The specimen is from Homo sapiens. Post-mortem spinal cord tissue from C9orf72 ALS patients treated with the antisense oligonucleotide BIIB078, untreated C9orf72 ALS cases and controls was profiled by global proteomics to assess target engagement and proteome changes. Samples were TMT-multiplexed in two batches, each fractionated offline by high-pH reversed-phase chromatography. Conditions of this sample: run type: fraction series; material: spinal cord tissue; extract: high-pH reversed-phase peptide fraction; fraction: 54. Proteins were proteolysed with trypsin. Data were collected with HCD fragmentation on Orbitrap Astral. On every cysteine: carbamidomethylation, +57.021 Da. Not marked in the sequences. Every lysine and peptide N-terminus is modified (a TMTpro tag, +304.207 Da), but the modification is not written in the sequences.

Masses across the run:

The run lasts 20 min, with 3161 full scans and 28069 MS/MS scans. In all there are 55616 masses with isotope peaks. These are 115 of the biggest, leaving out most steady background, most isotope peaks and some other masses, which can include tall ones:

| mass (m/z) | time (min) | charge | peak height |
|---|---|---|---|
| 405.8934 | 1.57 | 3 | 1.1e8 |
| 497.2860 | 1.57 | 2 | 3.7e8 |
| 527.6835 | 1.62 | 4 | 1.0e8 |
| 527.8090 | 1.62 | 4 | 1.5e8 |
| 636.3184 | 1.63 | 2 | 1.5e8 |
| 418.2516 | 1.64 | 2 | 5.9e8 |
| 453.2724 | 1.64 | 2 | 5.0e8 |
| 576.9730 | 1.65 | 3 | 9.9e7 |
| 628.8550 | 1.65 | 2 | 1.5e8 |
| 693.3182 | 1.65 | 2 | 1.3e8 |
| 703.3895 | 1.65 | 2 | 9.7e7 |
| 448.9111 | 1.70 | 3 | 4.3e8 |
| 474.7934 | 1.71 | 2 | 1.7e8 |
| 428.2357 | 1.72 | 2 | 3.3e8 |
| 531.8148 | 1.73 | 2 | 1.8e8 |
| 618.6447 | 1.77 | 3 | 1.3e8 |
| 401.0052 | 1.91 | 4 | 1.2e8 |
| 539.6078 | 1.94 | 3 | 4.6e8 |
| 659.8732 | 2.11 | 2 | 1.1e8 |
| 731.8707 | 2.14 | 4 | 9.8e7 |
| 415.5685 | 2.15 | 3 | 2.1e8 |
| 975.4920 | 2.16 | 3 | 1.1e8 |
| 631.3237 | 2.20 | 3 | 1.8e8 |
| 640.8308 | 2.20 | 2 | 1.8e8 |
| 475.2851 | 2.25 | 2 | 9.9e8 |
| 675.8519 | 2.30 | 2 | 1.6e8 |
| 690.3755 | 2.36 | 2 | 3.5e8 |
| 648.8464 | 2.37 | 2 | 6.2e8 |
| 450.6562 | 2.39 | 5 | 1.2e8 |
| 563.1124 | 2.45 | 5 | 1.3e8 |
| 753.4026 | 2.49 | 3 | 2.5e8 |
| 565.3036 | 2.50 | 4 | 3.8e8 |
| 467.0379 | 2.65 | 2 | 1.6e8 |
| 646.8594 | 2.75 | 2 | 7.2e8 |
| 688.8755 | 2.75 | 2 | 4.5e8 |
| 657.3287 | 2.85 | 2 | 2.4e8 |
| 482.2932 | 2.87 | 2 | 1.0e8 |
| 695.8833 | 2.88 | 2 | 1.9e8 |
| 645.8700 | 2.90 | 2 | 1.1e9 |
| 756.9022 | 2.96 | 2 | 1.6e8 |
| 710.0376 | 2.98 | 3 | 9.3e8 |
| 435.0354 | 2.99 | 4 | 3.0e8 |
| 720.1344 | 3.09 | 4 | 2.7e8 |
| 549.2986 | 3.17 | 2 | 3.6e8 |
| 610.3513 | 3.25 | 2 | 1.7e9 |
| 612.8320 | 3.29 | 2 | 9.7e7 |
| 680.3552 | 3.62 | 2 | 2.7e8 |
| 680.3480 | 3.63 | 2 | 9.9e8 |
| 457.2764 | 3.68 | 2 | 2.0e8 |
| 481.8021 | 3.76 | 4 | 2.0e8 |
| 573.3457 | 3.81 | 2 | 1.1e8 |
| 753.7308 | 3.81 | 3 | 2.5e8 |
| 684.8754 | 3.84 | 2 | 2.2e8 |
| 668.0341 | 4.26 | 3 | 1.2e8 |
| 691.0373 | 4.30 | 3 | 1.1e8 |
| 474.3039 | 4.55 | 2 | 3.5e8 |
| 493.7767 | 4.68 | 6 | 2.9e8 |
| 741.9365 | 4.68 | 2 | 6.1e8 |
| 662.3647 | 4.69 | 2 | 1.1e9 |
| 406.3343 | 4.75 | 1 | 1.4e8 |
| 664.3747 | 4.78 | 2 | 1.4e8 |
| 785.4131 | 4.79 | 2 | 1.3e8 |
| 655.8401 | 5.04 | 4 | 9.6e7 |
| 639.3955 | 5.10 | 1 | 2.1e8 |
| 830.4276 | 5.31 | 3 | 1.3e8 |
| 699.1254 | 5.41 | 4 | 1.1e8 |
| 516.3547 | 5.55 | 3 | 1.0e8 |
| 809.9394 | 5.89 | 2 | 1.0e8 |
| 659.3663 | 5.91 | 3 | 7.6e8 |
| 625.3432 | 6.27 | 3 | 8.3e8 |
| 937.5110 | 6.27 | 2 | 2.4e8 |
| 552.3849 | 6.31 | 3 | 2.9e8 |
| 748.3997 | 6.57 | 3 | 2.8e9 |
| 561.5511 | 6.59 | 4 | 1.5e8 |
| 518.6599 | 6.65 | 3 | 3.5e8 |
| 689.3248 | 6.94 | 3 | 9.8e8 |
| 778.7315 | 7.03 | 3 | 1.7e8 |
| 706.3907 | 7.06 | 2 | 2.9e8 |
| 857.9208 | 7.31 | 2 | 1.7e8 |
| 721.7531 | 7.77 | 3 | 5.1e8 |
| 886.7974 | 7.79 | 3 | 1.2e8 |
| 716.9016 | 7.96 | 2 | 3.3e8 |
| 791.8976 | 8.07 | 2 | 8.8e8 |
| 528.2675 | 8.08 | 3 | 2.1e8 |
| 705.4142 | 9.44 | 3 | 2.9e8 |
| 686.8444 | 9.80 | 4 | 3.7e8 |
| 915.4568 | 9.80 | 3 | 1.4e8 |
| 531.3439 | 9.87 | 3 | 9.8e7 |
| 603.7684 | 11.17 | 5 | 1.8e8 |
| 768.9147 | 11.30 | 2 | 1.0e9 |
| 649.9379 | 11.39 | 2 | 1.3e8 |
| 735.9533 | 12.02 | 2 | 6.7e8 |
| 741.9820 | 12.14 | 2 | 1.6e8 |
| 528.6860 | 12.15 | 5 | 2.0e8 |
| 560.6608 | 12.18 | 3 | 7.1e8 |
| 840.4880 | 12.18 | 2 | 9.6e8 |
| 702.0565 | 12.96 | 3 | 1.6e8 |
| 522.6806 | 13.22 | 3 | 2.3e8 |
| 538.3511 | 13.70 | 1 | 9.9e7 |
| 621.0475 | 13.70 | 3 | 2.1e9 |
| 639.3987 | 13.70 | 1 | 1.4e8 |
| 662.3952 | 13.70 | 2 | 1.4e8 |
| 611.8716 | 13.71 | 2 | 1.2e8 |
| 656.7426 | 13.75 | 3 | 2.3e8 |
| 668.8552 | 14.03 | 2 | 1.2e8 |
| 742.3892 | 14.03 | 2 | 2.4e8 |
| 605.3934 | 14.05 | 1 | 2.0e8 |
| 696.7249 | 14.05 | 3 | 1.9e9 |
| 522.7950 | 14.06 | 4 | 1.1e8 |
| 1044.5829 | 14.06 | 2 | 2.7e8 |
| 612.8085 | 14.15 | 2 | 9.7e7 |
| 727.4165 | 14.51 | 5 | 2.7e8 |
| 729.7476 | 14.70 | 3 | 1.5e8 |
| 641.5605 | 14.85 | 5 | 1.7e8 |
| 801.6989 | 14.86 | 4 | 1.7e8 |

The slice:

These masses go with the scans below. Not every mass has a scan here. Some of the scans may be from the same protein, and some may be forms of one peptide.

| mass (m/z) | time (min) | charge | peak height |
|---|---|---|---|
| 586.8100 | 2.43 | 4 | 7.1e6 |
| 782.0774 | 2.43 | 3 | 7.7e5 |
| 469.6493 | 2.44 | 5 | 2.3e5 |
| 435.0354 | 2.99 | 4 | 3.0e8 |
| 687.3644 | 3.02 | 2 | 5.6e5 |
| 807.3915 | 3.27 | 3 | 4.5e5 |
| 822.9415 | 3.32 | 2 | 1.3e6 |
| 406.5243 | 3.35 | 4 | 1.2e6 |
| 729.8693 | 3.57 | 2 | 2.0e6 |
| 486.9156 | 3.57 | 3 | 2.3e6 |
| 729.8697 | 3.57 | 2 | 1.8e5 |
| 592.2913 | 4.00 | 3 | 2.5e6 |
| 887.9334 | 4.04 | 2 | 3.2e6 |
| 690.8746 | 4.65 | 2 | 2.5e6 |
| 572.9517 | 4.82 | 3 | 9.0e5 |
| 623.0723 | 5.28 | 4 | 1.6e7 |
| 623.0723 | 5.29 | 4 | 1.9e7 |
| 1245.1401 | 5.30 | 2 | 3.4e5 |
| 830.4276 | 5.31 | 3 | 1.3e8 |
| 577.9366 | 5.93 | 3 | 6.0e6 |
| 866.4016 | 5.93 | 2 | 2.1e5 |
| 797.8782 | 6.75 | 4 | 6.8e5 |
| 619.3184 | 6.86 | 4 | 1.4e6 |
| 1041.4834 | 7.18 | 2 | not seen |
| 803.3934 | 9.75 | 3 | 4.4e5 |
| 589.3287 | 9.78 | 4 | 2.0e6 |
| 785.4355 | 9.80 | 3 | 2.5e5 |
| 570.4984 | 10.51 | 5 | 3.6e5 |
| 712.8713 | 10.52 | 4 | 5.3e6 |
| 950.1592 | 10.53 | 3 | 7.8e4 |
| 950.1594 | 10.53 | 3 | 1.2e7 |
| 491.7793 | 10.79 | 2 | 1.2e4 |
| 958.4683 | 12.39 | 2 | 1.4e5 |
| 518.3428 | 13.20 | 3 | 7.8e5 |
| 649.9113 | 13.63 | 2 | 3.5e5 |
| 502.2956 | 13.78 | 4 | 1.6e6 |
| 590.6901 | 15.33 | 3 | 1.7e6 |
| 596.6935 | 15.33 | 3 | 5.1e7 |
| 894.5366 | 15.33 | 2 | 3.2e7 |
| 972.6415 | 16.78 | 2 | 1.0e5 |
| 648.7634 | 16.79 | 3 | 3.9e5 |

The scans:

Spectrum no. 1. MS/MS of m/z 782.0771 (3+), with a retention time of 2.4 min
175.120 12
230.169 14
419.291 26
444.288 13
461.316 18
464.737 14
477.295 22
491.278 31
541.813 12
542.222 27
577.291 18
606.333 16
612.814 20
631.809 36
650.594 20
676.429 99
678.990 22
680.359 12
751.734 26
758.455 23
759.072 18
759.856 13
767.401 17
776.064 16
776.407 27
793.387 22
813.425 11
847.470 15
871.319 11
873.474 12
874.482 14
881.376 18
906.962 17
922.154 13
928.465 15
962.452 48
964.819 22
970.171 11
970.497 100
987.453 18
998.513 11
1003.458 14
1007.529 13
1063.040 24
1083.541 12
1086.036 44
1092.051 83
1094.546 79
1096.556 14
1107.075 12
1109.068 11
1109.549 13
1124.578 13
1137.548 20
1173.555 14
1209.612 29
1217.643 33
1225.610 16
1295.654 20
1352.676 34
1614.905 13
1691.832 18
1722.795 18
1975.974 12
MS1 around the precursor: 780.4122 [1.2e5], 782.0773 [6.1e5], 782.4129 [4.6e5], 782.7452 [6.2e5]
Peak labels: 175.12 (y1 +R) | 477.30 (y5^2+) | 541.81 (y6^2+ +E) | 606.33 (y7^2+ +E) | 461.32 (b1 +R) | 758.46 (b4 +PAE) | 873.47 (b5 +D) | 631.81 (b8^2+ +MEE) | 776.06 (parent-H2O^3+) | 776.41 (parent-NH3^3+)
Best match: RPAEDMEEEQAFKR
Probability: 0.90
Protein: Heterogeneous nuclear ribonucleoprotein K (HNRNPK, P61978)

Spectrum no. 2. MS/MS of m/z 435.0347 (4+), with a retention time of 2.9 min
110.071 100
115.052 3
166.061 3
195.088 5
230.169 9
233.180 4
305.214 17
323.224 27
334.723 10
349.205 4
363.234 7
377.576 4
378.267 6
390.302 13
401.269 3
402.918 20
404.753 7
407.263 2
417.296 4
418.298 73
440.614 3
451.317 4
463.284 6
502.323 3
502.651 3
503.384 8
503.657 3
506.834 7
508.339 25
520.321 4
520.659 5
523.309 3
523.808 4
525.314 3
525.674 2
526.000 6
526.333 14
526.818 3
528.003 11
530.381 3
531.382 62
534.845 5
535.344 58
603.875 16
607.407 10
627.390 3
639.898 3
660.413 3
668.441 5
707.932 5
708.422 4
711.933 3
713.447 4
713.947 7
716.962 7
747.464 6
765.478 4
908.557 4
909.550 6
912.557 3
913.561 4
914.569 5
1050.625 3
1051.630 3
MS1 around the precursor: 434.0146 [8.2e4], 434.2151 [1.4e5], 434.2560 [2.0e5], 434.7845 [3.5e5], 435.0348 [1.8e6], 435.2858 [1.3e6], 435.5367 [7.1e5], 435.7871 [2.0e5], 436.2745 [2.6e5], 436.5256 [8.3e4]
Peak labels: 451.32 (y1 +K) | 508.34 (y2 +G) | 535.34 (y4^2+ +EK) | 603.88 (y5^2+ +H) | 402.92 (y5^3+) | 660.41 (y6^2+ +L) | 440.61 (y6^3+) | 418.30 (b1 +L) | 531.38 (b2 +L) | 668.44 (b3 +H) | 334.72 (b3^2+) | 526.33 (y4-H2O^2+) | 390.30 (a1) | 503.38 (a2) | 110.07 (imm. H) | 305.21 (cleaved tag)
Best match: LLHEKGK
Probability: 0.90
Protein: NACHT and WD repeat domain-containing protein 2 (NWD2, Q9ULI1)

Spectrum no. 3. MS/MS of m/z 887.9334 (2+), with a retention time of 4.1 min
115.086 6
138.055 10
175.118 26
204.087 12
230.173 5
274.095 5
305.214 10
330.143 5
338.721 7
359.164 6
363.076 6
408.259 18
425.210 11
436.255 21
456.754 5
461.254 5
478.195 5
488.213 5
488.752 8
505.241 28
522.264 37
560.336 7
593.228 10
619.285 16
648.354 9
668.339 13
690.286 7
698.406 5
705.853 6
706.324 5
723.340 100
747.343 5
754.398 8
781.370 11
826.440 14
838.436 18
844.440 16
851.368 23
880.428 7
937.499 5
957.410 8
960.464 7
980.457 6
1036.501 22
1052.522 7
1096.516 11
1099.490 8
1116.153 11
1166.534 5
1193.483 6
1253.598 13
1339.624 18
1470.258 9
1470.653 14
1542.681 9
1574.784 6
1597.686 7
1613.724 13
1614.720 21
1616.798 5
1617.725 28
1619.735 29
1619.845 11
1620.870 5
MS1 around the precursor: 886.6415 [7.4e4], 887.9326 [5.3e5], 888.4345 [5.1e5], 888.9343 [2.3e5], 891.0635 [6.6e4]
Peak labels: 175.12 (y1 +R) | 425.21 (y3 +YS) | 522.26 (y4 +P) | 723.34 (y6 +SN) | 1036.50 (y9 +VVD) | 1339.62 (y12 +SSE) | 436.26 (b1 +M) | 838.44 (b5) | 937.50 (b6 +V) | 1052.52 (b7 +D) | 1253.60 (b9 +SN) | 505.24 (y4-NH3) | 619.29 (y5-NH3) | 706.32 (y6-NH3) | 408.26 (a1) | 305.21 (cleaved tag)
Best match: MSSEVVDSNPYSR
Probability: 0.99
Protein: Ubiquitin-like modifier-activating enzyme 5 (UBA5, Q9GZZ9)

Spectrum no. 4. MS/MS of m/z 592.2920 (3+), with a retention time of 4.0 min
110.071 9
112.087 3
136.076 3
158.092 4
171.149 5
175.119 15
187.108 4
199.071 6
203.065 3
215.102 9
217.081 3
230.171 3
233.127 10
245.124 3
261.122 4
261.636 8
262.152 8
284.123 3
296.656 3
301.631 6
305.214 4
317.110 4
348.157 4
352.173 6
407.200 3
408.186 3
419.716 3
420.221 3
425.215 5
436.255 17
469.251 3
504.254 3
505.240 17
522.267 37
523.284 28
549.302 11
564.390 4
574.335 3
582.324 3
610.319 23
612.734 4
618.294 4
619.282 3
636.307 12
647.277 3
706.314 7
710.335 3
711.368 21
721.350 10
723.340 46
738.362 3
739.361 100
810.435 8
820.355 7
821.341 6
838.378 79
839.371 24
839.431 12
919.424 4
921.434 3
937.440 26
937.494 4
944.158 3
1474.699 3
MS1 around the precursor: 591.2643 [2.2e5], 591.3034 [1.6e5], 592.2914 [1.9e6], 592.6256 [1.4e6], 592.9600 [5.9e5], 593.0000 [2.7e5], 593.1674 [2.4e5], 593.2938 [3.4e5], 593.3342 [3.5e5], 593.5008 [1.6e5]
The same neutral mass as scan 3, in a different charge state and at about the same time. Recurring here: scan 3's b1, b6, y1, y3, y4 and y6.
Peak labels: 175.12 (y1 +R) | 262.15 (y2 +S) | 425.22 (y3 +Y) | 522.27 (y4 +P) | 261.64 (y4^2+) | 636.31 (y5 +N) | 723.34 (y6 +S) | 838.38 (y7 +D) | 937.44 (y8 +V) | 436.26 (b1 +M) | 523.28 (b2 +S) | 610.32 (b3 +S) | 739.36 (b4 +E) | 937.49 (b6 +VV) | 158.09 (y1-NH3) | 245.12 (y2-NH3) | 407.20 (y3-H2O) | 408.19 (y3-NH3) | 504.25 (y4-H2O) | 505.24 (y4-NH3) | 618.29 (y5-H2O) | 619.28 (y5-NH3) | 706.31 (y6-NH3) | 820.36 (y7-H2O) | 821.34 (y7-NH3) | 919.42 (y8-H2O) | 721.35 (b4-H2O) | 582.32 (a3) | 711.37 (a4) | 187.11 (internal VD-CO) | 199.07 (internal SE-H2O) | 203.07 (internal DS) | 215.10 (internal VD) | 217.08 (internal SE) | 233.13 (internal PY-CO) | 261.12 (internal PY) | 317.11 (internal DSN) | 348.16 (internal PYS) | 112.09 (imm. R-NH3) | 136.08 (imm. Y) | 305.21 (cleaved tag)
Best match: MSSEVVDSNPYSR
Probability: 0.99
Protein: Ubiquitin-like modifier-activating enzyme 5 (UBA5, Q9GZZ9)

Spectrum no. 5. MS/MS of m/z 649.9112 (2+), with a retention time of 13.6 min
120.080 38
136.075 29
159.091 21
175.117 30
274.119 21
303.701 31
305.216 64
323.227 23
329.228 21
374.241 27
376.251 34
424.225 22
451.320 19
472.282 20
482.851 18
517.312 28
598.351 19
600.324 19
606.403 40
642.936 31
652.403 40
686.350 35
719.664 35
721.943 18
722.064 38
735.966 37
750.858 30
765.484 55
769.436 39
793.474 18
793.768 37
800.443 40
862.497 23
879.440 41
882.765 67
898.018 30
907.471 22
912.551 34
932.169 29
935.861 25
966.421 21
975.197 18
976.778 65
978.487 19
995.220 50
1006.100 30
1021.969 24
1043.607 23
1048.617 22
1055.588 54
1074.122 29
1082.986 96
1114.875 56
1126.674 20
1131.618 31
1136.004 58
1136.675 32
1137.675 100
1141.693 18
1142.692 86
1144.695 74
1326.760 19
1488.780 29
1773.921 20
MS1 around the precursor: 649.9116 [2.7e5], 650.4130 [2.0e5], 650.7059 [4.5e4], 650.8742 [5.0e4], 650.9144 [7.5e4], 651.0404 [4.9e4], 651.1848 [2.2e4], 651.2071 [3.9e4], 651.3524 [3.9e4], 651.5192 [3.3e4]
Peak labels: 175.12 (y1 +R) | 376.25 (b1 +A) | 652.40 (b3 +IY) | 765.48 (b4 +L) | 912.55 (b5 +F) | 517.31 (y4-NH3) | 120.08 (imm. F) | 136.08 (imm. Y) | 305.22 (cleaved tag)
Best match: AIYLFLVR
Probability: 0.65
Protein: Roundabout homolog 1 (ROBO1, Q9Y6N7), if the peptide is right

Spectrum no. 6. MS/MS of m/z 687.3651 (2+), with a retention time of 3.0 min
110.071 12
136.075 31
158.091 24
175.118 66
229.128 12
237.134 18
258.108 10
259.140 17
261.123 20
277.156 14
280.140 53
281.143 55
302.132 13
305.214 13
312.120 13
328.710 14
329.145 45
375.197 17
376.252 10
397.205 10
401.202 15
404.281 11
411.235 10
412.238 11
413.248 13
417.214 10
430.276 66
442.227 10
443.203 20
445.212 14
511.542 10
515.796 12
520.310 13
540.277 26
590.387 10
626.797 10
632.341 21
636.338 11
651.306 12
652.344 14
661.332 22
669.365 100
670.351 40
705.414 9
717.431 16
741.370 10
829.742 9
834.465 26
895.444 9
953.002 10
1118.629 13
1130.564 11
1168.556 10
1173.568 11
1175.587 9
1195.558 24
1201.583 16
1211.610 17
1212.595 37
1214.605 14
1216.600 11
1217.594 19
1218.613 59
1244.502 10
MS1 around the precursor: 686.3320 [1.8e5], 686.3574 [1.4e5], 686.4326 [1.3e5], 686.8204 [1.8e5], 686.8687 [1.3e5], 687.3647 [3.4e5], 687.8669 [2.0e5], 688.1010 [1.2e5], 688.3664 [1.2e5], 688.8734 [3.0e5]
Peak labels: 175.12 (y1 +R) | 540.28 (y4 +YTT) | 376.25 (b1 +A) | 590.39 (b3 +TL) | 705.41 (b4 +D) | 834.47 (b5 +E) | 158.09 (y1-NH3) | 259.14 (y2-NH3) | 651.31 (y5-H2O) | 136.08 (imm. Y) | 305.21 (cleaved tag)
Best match: ATLDEYTTR
Probability: 0.99
Protein: Nuclear respiratory factor 1 (NRF1, Q16656)

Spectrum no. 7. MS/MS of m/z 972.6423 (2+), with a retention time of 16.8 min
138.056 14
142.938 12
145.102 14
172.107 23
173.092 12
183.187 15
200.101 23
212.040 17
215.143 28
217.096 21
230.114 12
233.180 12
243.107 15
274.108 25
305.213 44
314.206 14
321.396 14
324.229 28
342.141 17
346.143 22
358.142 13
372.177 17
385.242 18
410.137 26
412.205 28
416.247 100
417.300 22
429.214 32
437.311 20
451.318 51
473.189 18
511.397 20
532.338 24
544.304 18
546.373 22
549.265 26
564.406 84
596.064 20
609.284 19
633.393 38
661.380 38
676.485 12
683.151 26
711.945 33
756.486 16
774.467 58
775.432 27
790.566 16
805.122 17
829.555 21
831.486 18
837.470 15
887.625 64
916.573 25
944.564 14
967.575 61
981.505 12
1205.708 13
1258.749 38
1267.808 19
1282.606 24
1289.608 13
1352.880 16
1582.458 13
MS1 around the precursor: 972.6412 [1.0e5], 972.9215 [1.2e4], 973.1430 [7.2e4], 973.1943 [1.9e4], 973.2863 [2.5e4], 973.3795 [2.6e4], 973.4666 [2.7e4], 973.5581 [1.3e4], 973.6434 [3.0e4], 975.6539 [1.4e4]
Peak labels: 451.32 (y1 +K) | 564.41 (y2 +L) | 790.57 (y4 +LL) | 887.63 (y5 +P) | 532.34 (b2 +LN) | 661.38 (b3 +E) | 774.47 (b4 +L) | 831.49 (b5 +G) | 944.56 (b6 +L) | 1267.81 (b9 +LPL) | 633.39 (a3) | 916.57 (a6) | 324.23 (internal LLP) | 437.31 (internal LLPL) | 305.21 (cleaved tag)
Best match: LNELGLLPLLLK
Probability: 0.99
Protein: Single-strand selective monofunctional uracil DNA glycosylase (SMUG1, Q53HV7)

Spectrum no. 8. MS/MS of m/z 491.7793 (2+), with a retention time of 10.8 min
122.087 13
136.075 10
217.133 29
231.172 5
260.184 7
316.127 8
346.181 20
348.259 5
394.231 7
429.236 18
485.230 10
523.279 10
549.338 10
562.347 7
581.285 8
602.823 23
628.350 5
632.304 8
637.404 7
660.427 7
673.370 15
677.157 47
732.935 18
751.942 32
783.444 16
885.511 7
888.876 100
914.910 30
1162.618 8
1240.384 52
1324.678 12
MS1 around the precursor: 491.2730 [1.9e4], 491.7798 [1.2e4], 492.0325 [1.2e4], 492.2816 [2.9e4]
Peak labels: none
Best match: no confident match

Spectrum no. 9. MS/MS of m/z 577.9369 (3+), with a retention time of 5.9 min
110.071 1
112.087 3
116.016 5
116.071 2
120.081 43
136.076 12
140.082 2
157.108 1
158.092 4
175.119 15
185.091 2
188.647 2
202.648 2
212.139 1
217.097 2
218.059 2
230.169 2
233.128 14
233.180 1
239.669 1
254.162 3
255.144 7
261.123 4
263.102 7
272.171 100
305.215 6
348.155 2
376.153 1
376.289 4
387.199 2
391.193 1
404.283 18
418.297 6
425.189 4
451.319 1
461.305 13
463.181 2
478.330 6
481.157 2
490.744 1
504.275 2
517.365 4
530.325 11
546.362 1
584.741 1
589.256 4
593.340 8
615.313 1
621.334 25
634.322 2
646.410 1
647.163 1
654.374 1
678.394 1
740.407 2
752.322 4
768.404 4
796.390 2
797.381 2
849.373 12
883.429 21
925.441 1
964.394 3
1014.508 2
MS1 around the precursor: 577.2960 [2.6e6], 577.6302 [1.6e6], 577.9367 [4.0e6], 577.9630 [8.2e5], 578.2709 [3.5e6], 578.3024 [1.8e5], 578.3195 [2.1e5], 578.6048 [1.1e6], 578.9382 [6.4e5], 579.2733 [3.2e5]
Peak labels: 175.12 (y1 +R) | 272.17 (y2 +P) | 387.20 (y3 +D) | 589.26 (y5 +SD) | 752.32 (y6 +Y) | 849.37 (y7 +P) | 425.19 (y7^2+) | 964.39 (y8 +D) | 404.28 (b1 +V) | 461.31 (b2 +G) | 621.33 (b3 +C) | 768.40 (b4 +F) | 883.43 (b5 +D) | 157.11 (y1-H2O) | 158.09 (y1-NH3) | 254.16 (y2-H2O) | 255.14 (y2-NH3) | 376.29 (a1) | 593.34 (a3) | 740.41 (a4) | 218.06 (internal GC) | 233.13 (internal PY-CO) | 261.12 (internal PY) | 263.10 (internal FD) | 348.16 (internal PYS) | 376.15 (internal DPY) | 463.18 (internal DPYS) | 481.16 (internal YSDD) | 112.09 (imm. R-NH3) | 120.08 (imm. F) | 136.08 (imm. Y) | 305.22 (cleaved tag)
Best match: VGCFDPYSDDPR
Probability: 0.99
Protein: Lethal(2) giant larvae protein homolog 1 (LLGL1, Q15334)

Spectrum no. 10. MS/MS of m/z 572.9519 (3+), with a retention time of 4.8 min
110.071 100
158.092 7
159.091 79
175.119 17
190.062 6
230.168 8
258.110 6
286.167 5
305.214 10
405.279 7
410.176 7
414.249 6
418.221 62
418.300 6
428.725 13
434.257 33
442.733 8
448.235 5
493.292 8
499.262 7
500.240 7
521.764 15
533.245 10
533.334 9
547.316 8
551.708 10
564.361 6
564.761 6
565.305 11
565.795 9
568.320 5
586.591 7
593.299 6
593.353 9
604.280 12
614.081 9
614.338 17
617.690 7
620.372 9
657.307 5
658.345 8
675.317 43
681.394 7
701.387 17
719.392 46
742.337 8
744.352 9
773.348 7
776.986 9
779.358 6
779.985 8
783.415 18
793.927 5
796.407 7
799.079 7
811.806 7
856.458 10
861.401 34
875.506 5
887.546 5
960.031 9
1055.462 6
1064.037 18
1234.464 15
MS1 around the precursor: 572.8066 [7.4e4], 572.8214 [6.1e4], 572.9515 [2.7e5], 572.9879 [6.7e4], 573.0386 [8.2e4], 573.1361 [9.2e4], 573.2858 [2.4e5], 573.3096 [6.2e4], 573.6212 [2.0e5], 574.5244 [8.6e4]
Peak labels: 175.12 (y1 +R) | 418.22 (y3 +GW) | 533.25 (y4 +D) | 604.28 (y5 +A) | 675.32 (y6 +A) | 861.40 (y7 +W) | 434.26 (b1 +E) | 533.33 (b2 +V) | 719.39 (b4 +AD) | 856.46 (b5 +H) | 428.73 (b5^2+) | 521.76 (b6^2+ +W) | 158.09 (y1-NH3) | 657.31 (y6-H2O) | 701.39 (b4-H2O) | 258.11 (internal AAD) | 110.07 (imm. H) | 159.09 (imm. W) | 305.21 (cleaved tag)
Best match: EVADHWAADGWR
Probability: 0.99
Protein: Calmegin (CLGN, O14967)

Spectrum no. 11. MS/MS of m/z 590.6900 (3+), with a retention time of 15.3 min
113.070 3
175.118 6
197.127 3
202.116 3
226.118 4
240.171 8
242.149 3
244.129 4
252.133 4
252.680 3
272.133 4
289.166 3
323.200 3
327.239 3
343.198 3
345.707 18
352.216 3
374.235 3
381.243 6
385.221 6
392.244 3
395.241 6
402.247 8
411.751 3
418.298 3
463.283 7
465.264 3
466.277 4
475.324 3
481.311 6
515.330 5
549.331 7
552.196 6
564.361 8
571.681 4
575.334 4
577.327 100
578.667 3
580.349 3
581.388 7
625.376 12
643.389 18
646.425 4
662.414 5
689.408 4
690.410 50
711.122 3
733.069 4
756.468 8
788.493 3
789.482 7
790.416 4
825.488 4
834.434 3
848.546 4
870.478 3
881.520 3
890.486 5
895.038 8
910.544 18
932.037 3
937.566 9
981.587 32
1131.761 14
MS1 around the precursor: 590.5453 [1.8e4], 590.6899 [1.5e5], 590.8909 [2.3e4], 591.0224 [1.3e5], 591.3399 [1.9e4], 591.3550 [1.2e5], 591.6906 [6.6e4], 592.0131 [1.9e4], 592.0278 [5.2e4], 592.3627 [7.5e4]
Peak labels: 175.12 (y1 +R) | 289.17 (y2 +N) | 402.25 (y3 +L) | 515.33 (y4 +I) | 643.39 (y6 +GA) | 756.47 (y7 +L) | 910.54 (y9 +AT(-18.01)) | 981.59 (y10 +A) | 392.24 (b1 +S) | 463.28 (b2 +A) | 577.33 (b3 +N) | 690.41 (b4 +L) | 789.48 (b5 +V) | 272.13 (y2-NH3) | 385.22 (y3-NH3) | 411.75 (y8-NH3^2+) | 549.33 (a3) | 662.41 (a4) | 197.13 (internal T(-18.01)L) | 226.12 (internal AAT(-18.01)) | 242.15 (internal VAA)
Best match: SANLVAAT(-18.01)LGAILNR
Probability: 0.90
Protein: Hexokinase-1 (HK1, P19367)

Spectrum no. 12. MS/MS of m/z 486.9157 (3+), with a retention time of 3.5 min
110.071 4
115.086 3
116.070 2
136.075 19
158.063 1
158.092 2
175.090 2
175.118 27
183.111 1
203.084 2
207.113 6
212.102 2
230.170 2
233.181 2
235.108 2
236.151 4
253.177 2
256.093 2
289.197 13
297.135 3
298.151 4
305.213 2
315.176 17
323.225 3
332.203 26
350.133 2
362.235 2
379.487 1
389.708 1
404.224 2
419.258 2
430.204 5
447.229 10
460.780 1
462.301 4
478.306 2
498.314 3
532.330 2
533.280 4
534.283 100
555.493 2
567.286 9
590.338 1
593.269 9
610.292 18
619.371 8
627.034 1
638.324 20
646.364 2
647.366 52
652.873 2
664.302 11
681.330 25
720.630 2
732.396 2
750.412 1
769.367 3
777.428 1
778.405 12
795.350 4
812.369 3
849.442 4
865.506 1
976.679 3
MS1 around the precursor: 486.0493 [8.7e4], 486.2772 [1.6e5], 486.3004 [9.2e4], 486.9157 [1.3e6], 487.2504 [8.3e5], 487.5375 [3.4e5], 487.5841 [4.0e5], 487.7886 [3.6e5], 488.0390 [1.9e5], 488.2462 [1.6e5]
Peak labels: 175.12 (y1 +R) | 332.20 (y2 +R(+0.98)) | 447.23 (y3 +D) | 610.29 (y4 +Y) | 681.33 (y5 +A) | 812.37 (y6 +M) | 362.24 (b1 +G) | 419.26 (b2 +G) | 534.28 (b3 +D) | 647.37 (b4 +L) | 778.41 (b5 +M) | 849.44 (b6 +A) | 158.09 (y1-NH3) | 315.18 (y2-NH3) | 430.20 (y3-NH3) | 593.27 (y4-NH3) | 297.14 (y4-NH3^2+) | 664.30 (y5-NH3) | 795.35 (y6-NH3) | 619.37 (a4) | 750.41 (a5) | 175.09 (internal MA-CO) | 203.08 (internal MA) | 207.11 (internal AY-CO) | 235.11 (internal AY) | 350.13 (internal AYD) | 136.08 (imm. Y) | 305.21 (cleaved tag)
Best match: GGDLMAYDR(+0.98)R
Probability: 0.90
Protein: Heterogeneous nuclear ribonucleoprotein K (HNRNPK, P61978)

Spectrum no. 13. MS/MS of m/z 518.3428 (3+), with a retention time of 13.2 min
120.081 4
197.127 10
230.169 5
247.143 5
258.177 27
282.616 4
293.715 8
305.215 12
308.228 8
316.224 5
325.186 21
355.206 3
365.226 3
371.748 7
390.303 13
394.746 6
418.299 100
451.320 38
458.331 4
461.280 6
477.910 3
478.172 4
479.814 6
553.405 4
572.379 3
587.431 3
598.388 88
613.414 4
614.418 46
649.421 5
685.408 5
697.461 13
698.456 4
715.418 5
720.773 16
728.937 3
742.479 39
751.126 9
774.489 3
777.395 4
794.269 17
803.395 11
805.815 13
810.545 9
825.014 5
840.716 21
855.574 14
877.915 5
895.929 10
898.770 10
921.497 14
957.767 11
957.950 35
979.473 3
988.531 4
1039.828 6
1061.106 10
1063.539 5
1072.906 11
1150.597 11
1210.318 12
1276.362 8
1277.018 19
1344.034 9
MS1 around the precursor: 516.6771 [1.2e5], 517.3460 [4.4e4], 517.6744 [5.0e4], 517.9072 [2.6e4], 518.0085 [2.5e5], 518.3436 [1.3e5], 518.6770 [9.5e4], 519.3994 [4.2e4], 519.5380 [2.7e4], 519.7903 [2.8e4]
Peak labels: 451.32 (y1 +K) | 598.39 (y2 +F) | 697.46 (y3 +V) | 810.55 (y4 +L) | 418.30 (b1 +I) | 614.42 (b3 +PV) | 742.48 (b4 +Q) | 855.57 (b5 +L) | 390.30 (a1) | 197.13 (internal PV) | 247.14 (internal VF) | 325.19 (internal PVQ) | 120.08 (imm. F) | 305.22 (cleaved tag)
Best match: IPVQLVFK at M+1
Probability: 0.99
Protein: CD109 antigen (CD109, Q6YHK3)

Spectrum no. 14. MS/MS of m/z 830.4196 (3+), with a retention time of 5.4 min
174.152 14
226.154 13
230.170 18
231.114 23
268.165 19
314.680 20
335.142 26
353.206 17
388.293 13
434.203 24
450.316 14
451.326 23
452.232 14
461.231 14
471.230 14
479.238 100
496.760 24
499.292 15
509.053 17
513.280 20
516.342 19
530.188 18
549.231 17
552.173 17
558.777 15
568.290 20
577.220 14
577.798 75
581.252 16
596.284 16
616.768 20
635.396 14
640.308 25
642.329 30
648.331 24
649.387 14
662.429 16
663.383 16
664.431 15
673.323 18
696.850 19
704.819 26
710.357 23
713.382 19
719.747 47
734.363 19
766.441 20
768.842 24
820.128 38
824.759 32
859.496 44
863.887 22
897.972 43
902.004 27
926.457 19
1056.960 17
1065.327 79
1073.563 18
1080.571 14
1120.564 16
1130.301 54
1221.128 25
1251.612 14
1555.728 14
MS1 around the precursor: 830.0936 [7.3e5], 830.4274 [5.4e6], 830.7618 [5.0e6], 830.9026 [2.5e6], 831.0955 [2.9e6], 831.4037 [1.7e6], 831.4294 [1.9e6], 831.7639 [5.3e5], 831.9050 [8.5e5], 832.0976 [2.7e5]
Peak labels: 451.33 (y1 +K) | 713.38 (y3 +DM(+15.99)) | 499.29 (b2 +GH) | 479.24 (b7^2+) | 710.36 (b11^2+) | 649.39 (y3-CH4SO) | 577.80 (b9-NH3^2+) | 824.76 (parent-NH3^3+)
Best match: GHGATNDLTFTEEVDM(+15.99)K
Probability: 0.90
Protein: Inter-alpha-trypsin inhibitor heavy chain H3 (ITIH3, Q06033)

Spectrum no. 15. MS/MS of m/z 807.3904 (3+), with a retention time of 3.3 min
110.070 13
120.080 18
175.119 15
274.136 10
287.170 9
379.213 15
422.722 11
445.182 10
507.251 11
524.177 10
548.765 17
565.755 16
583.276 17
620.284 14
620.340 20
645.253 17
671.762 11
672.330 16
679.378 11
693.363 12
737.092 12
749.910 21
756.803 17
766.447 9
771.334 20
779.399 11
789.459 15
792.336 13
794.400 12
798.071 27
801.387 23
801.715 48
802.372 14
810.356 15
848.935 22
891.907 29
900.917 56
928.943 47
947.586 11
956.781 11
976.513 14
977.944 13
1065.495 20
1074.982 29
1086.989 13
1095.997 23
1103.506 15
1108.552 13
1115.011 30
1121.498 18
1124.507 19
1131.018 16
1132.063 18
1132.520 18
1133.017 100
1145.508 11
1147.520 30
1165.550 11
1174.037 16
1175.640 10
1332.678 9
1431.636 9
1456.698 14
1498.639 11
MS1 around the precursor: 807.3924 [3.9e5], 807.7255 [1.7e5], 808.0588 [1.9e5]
Peak labels: 175.12 (y1 +R) | 507.25 (y5) | 620.34 (y6 +I) | 794.40 (y8 +SS) | 1108.55 (y11 +SLN) | 1456.70 (y14 +NSF) | 928.94 (y17^2+ +RDE) | 1165.55 (b8) | 583.28 (b8^2+) | 900.92 (b14^2+) | 977.94 (y18-NH3^2+) | 1147.52 (b8-H2O) | 891.91 (b14-H2O^2+) | 1115.01 (b19-NH3^2+) | 801.39 (parent-H2O^3+) | 801.72 (parent-NH3^3+) | 120.08 (imm. F)
Best match: SGDRDENSFSLNSSISSSAR
Probability: 0.75
Protein: Microtubule-associated protein 2 (MAP2, P11137), if the peptide is right

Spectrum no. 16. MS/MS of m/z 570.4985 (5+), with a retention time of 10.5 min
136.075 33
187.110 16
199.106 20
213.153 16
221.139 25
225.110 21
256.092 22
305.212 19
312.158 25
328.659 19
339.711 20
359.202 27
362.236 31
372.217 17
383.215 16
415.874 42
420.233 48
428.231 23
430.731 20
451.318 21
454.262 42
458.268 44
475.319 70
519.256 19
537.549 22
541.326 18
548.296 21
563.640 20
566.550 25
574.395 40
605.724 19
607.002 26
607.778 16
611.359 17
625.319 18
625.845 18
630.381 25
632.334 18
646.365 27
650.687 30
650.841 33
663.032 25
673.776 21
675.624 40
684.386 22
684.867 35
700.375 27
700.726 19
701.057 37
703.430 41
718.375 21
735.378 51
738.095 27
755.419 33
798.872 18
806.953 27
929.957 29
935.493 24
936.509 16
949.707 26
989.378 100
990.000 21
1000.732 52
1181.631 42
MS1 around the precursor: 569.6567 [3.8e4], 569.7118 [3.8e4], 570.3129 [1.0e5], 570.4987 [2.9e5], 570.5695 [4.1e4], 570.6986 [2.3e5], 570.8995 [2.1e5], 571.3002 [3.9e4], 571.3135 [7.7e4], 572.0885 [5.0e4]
Peak labels: 359.20 (y3 +PSR) | 458.27 (y4 +V) | 735.38 (y6 +NY) | 935.49 (y8 +TV) | 362.24 (b1 +G) | 475.32 (b2 +L) | 703.43 (b4 +VE) | 625.32 (internal PVDVVD) | 136.08 (imm. Y) | 305.21 (cleaved tag)
Best match: GLVEPVDVVDNADGTQTVNYVPSR
Probability: 0.90
Protein: Filamin-A (FLNA, P21333)

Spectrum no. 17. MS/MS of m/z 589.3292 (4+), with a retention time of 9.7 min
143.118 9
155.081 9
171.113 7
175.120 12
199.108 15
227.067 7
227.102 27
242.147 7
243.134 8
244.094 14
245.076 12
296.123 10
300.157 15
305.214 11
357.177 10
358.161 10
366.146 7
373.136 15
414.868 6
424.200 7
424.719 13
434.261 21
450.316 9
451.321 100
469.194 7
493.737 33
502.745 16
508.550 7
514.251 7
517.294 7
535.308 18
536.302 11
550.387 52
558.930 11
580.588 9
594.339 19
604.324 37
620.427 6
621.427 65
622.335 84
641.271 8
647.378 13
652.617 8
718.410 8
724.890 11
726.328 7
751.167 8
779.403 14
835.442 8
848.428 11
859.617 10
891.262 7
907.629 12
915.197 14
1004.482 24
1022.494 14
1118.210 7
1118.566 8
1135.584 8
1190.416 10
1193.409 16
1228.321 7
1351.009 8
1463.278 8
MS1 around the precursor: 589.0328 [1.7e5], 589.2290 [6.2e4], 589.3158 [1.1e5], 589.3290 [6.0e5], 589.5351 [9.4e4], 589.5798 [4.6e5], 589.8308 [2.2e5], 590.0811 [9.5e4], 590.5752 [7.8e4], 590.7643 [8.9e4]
Peak labels: 451.32 (y1 +K) | 550.39 (y2 +V) | 621.43 (y3 +A) | 434.26 (b1 +E) | 535.31 (b2 +T) | 622.34 (b3 +S) | 848.43 (b5 +PE) | 1022.49 (b7 +SS) | 1135.58 (b8 +L) | 517.29 (b2-H2O) | 604.32 (b3-H2O) | 1004.48 (b7-H2O) | 594.34 (a3) | 143.12 (internal AV-CO) | 171.11 (internal AV) | 199.11 (internal PE-CO) | 227.07 (internal DE-H2O) | 227.10 (internal PE) | 243.13 (internal EI) | 244.09 (internal QD) | 245.08 (internal DE) | 357.18 (internal IQD) | 358.16 (internal DEI) | 373.14 (internal QDE) | 514.25 (internal PESSL) | 305.21 (cleaved tag)
Best match: ETSPESSLIQDEIAVK
Probability: 0.99
Protein: Microtubule-associated protein 2 (MAP2, P11137)

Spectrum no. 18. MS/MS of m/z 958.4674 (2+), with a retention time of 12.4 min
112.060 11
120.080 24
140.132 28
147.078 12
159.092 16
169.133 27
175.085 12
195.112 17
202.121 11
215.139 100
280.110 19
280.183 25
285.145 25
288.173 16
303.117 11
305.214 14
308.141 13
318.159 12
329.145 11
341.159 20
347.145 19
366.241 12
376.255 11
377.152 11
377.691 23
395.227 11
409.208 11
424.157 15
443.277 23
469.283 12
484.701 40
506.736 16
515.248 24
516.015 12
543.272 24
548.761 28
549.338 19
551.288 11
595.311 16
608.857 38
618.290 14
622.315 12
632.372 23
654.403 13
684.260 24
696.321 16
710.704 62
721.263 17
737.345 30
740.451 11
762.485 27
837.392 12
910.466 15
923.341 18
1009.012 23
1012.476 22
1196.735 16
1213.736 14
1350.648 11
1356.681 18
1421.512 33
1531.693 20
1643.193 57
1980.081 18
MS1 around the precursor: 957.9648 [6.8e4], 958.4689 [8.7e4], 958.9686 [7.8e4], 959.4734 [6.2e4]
Peak labels: 215.14 (y2 +PV) | 376.26 (b1 +A) | 622.32 (b3 +DM) | 737.35 (b4 +D) | 1012.48 (b6 +QF) | 120.08 (imm. F) | 305.21 (cleaved tag)
Best match: ADMDQFTASISETPV
Probability: 0.50
Protein: Amyloid beta precursor like protein 2 (APLP2, Q06481), if the peptide is right

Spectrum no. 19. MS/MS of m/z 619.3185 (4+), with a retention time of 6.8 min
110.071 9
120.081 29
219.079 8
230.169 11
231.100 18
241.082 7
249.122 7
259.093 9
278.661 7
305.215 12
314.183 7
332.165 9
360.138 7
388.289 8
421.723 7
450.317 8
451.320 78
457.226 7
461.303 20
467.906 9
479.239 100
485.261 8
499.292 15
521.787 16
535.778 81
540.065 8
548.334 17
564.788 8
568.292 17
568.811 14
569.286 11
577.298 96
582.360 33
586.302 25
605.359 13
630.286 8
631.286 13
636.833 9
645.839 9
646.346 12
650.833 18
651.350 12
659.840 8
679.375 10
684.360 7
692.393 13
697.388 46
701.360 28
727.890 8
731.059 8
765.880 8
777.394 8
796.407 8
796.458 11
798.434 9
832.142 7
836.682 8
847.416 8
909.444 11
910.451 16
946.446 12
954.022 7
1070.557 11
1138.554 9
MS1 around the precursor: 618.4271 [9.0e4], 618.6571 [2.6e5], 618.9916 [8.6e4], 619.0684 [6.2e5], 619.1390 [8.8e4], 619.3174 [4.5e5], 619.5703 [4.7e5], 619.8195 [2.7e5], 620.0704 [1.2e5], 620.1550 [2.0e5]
Peak labels: 451.32 (y1 +K) | 582.36 (y2 +M) | 697.39 (y3 +D) | 796.46 (y4 +V) | 499.29 (b2 +GH) | 278.66 (b3^2+ +G) | 314.18 (b4^2+ +A) | 421.72 (b6^2+ +TN) | 479.24 (b7^2+ +D) | 1070.56 (b8 +L) | 535.78 (b8^2+) | 586.30 (b9^2+ +T) | 659.84 (b10^2+ +F) | 946.45 (b15^2+) | 679.38 (y3-H2O) | 1138.55 (y7-NH3) | 569.29 (y7-H2O^2+) | 577.30 (b9-H2O^2+) | 650.83 (b10-H2O^2+) | 701.36 (b11-H2O^2+) | 765.88 (b12-H2O^2+) | 241.08 (internal EE-H2O) | 249.12 (internal TF) | 259.09 (internal EE) | 360.14 (internal TEE) | 110.07 (imm. H) | 120.08 (imm. F) | 305.22 (cleaved tag)
Best match: GHGATNDLTFTEEVDMK at M+1
Probability: 0.99
Protein: Inter-alpha-trypsin inhibitor heavy chain H3 (ITIH3, Q06033)

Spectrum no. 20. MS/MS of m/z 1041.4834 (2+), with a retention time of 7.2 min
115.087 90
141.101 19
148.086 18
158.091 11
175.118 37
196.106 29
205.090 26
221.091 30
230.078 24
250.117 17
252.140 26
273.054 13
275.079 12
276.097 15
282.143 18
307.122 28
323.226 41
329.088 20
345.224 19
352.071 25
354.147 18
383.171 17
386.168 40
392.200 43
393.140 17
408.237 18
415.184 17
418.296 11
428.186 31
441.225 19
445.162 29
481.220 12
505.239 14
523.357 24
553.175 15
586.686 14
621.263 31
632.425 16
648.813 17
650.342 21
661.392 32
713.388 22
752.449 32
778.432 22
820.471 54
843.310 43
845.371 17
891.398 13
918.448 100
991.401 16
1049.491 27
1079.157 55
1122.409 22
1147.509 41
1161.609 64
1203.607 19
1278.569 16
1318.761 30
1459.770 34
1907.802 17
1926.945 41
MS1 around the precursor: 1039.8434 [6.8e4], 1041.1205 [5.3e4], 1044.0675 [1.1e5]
Peak labels: 175.12 (y1 +R) | 918.45 (y7) | 1049.49 (b6) | 1278.57 (b8 +DN) | 158.09 (y1-NH3)
Best match: MEASYYDNIMEQQR
Probability: 0.60
Protein: Dedicator of cytokinesis protein 3 (DOCK3, Q8IZD9), if the peptide is right

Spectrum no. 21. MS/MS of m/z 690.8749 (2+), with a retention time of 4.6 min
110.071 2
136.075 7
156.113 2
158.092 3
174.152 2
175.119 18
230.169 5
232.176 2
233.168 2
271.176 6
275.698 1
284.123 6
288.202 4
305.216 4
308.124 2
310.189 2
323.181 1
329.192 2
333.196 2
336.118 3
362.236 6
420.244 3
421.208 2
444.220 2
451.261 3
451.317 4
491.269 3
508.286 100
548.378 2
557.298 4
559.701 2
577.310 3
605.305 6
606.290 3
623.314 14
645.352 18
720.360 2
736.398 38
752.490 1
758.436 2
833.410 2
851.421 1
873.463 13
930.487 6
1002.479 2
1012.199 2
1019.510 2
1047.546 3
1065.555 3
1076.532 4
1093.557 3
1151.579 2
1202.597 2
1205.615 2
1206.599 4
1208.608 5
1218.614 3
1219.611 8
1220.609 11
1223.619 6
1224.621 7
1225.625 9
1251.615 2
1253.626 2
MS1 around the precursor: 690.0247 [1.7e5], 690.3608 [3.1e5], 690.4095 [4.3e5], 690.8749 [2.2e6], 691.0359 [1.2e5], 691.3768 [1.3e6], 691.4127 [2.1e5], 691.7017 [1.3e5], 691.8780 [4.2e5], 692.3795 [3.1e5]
Peak labels: 175.12 (y1 +R) | 288.20 (y2 +L) | 758.44 (y6) | 1019.51 (y8 +CT) | 362.24 (b1 +G) | 623.31 (b3 +CT) | 851.42 (b5 +VE) | 1093.56 (b7 +EL) | 158.09 (y1-NH3) | 271.18 (y2-NH3) | 1002.48 (y8-NH3) | 605.31 (b3-H2O) | 833.41 (b5-H2O) | 1065.56 (a7) | 305.22 (cleaved tag)
Best match: GCTVEELLR
Probability: 0.60
Protein: RAS guanyl-releasing protein 2 (RASGRP2, Q7LDG7), if the peptide is right

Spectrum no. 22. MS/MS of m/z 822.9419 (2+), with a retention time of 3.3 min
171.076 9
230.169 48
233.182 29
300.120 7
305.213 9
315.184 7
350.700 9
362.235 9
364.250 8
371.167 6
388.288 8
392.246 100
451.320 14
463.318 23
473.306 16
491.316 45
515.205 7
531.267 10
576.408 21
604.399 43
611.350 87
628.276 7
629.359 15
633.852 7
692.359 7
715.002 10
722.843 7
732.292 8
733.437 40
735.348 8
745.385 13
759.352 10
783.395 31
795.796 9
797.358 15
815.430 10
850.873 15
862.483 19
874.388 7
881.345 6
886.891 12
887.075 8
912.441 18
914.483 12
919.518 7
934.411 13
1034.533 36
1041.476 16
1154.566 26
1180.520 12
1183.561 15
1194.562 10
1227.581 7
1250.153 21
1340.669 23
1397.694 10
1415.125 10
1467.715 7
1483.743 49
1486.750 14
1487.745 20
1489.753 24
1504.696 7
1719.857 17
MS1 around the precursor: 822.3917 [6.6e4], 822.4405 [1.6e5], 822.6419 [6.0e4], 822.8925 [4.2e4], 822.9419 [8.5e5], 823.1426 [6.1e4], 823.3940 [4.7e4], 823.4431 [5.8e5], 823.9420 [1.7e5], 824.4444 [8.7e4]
Peak labels: 451.32 (y1 +K) | 611.35 (y2 +C) | 783.40 (y4 +GD) | 912.44 (y5 +E) | 1041.48 (y6 +E) | 1154.57 (y7 +I) | 392.25 (b1 +S) | 491.32 (b2 +V) | 604.40 (b3 +I) | 733.44 (b4 +E) | 862.48 (b5 +E) | 1034.53 (b7 +GD) | 1194.56 (b8 +C) | 473.31 (b2-H2O) | 364.25 (a1) | 463.32 (a2) | 576.41 (a3) | 305.21 (cleaved tag)
Best match: SVIEEGDCK
Probability: 0.99
Protein: Glycogen phosphorylase, brain form (PYGB, P11216)

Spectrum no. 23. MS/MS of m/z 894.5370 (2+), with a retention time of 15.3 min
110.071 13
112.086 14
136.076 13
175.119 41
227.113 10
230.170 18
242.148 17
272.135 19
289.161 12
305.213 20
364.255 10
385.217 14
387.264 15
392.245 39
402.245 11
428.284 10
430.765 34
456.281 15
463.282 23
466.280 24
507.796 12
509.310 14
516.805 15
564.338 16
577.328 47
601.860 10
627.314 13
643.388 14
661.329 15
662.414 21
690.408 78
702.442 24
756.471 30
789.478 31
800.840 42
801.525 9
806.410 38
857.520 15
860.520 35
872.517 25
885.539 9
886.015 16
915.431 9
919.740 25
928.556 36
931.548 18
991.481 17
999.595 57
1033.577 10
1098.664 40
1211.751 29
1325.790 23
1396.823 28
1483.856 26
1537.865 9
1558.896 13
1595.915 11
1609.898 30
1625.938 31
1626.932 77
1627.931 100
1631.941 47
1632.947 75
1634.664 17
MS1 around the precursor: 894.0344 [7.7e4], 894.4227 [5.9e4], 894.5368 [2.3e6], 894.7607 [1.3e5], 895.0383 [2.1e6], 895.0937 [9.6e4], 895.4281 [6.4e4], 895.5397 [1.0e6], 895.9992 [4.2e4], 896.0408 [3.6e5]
Compared with scan 11, this peptide measures about 18.01 Da heavier. Recurring here: scan 11's b3, b4, b5, y1, y2, y3, y6 and y7. Moved by the same mass: scan 11's y9 to 928.56, y10 to 999.60.
Peak labels: 175.12 (y1 +R) | 289.16 (y2 +N) | 402.25 (y3 +L) | 643.39 (y6 +GAI) | 756.47 (y7 +L) | 857.52 (y8 +T) | 928.56 (y9 +A) | 999.60 (y10 +A) | 1098.66 (y11 +V) | 1211.75 (y12 +L) | 1325.79 (y13 +N) | 1396.82 (y14 +A) | 392.25 (b1 +S) | 463.28 (b2 +A) | 577.33 (b3 +N) | 690.41 (b4 +L) | 789.48 (b5 +V) | 860.52 (b6 +A) | 931.55 (b7 +A) | 272.14 (y2-NH3) | 385.22 (y3-NH3) | 364.26 (a1) | 662.41 (a4) | 885.54 (parent-H2O^2+) | 886.02 (parent-NH3^2+) | 242.15 (internal VAA) | 112.09 (imm. R-NH3) | 305.21 (cleaved tag)
Best match: SANLVAATLGAILNR
Probability: 0.99
Protein: Hexokinase-1 (HK1, P19367)

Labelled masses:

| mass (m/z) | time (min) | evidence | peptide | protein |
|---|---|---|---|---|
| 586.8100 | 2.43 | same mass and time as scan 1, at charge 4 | RPAEDMEEEQAFKR | HNRNPK |
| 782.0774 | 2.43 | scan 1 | RPAEDMEEEQAFKR | HNRNPK |
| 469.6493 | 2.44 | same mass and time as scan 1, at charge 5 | RPAEDMEEEQAFKR | HNRNPK |
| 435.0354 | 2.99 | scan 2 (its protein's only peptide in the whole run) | LLHEKGK | NWD2 (rests on one peptide) |
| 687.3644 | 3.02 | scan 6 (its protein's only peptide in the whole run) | ATLDEYTTR | NRF1 (rests on one peptide) |
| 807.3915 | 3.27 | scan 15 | SGDRDENSFSLNSSISSSAR (uncertain) | MAP2, if the peptide is right |
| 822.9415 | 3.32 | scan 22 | SVIEEGDCK | PYGB |
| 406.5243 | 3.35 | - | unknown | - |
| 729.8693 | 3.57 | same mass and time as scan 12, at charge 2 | GGDLMAYDR(+0.98)R | HNRNPK |
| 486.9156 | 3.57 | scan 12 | GGDLMAYDR(+0.98)R | HNRNPK |
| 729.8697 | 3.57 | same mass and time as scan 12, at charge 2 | GGDLMAYDR(+0.98)R | HNRNPK |
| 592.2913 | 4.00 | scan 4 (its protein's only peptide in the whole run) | MSSEVVDSNPYSR | UBA5 (rests on one peptide) |
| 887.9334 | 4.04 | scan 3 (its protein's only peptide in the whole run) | MSSEVVDSNPYSR | UBA5 (rests on one peptide) |
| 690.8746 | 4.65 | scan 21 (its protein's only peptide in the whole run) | GCTVEELLR (uncertain) | RASGRP2, if the peptide is right (rests on one peptide) |
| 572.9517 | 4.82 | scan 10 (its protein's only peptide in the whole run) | EVADHWAADGWR | CLGN (rests on one peptide) |
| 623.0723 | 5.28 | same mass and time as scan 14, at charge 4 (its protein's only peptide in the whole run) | GHGATNDLTFTEEVDM(+15.99)K | ITIH3 (rests on one peptide) |
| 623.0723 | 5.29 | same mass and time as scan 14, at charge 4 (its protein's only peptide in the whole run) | GHGATNDLTFTEEVDM(+15.99)K | ITIH3 (rests on one peptide) |
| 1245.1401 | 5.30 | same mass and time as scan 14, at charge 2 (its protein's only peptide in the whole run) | GHGATNDLTFTEEVDM(+15.99)K | ITIH3 (rests on one peptide) |
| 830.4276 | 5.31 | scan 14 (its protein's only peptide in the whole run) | GHGATNDLTFTEEVDM(+15.99)K | ITIH3 (rests on one peptide) |
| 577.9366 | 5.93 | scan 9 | VGCFDPYSDDPR | LLGL1 |
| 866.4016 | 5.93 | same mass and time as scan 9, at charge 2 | VGCFDPYSDDPR | LLGL1 |
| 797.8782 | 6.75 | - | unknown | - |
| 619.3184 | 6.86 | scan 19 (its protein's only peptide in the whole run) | GHGATNDLTFTEEVDMK at M+1 | ITIH3 (rests on one peptide) |
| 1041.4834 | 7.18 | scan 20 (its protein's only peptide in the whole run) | MEASYYDNIMEQQR (uncertain) | DOCK3, if the peptide is right (rests on one peptide) |
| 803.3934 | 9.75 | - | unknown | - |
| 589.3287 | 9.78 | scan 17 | ETSPESSLIQDEIAVK | MAP2 |
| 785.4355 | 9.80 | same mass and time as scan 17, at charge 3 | ETSPESSLIQDEIAVK | MAP2 |
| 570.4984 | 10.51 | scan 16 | GLVEPVDVVDNADGTQTVNYVPSR | FLNA |
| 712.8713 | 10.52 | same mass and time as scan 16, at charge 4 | GLVEPVDVVDNADGTQTVNYVPSR | FLNA |
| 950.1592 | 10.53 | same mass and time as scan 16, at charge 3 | GLVEPVDVVDNADGTQTVNYVPSR | FLNA |
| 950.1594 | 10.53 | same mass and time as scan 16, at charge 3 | GLVEPVDVVDNADGTQTVNYVPSR | FLNA |
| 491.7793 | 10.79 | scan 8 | unknown | - |
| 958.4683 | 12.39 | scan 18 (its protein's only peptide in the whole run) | ADMDQFTASISETPV (uncertain) | APLP2, if the peptide is right (rests on one peptide) |
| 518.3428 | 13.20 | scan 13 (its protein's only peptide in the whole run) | IPVQLVFK at M+1 | CD109 (rests on one peptide) |
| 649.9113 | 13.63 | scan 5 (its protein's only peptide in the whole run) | AIYLFLVR (uncertain) | ROBO1, if the peptide is right (rests on one peptide) |
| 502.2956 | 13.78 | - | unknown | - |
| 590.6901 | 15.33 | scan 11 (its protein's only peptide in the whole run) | SANLVAAT(-18.01)LGAILNR | HK1 (rests on one peptide) |
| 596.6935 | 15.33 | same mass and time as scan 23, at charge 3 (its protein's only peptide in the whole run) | SANLVAATLGAILNR | HK1 (rests on one peptide) |
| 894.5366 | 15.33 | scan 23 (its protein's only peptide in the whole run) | SANLVAATLGAILNR | HK1 (rests on one peptide) |
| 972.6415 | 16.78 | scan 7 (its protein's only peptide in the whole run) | LNELGLLPLLLK | SMUG1 (rests on one peptide) |
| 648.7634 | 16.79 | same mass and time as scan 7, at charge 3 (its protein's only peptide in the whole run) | LNELGLLPLLLK | SMUG1 (rests on one peptide) |

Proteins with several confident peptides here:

- Scans 1 and 12: 2 peptides of Heterogeneous nuclear ribonucleoprotein K (HNRNPK, P61978). These scans cover residues 22-35 and 317-326 of its 463 residues.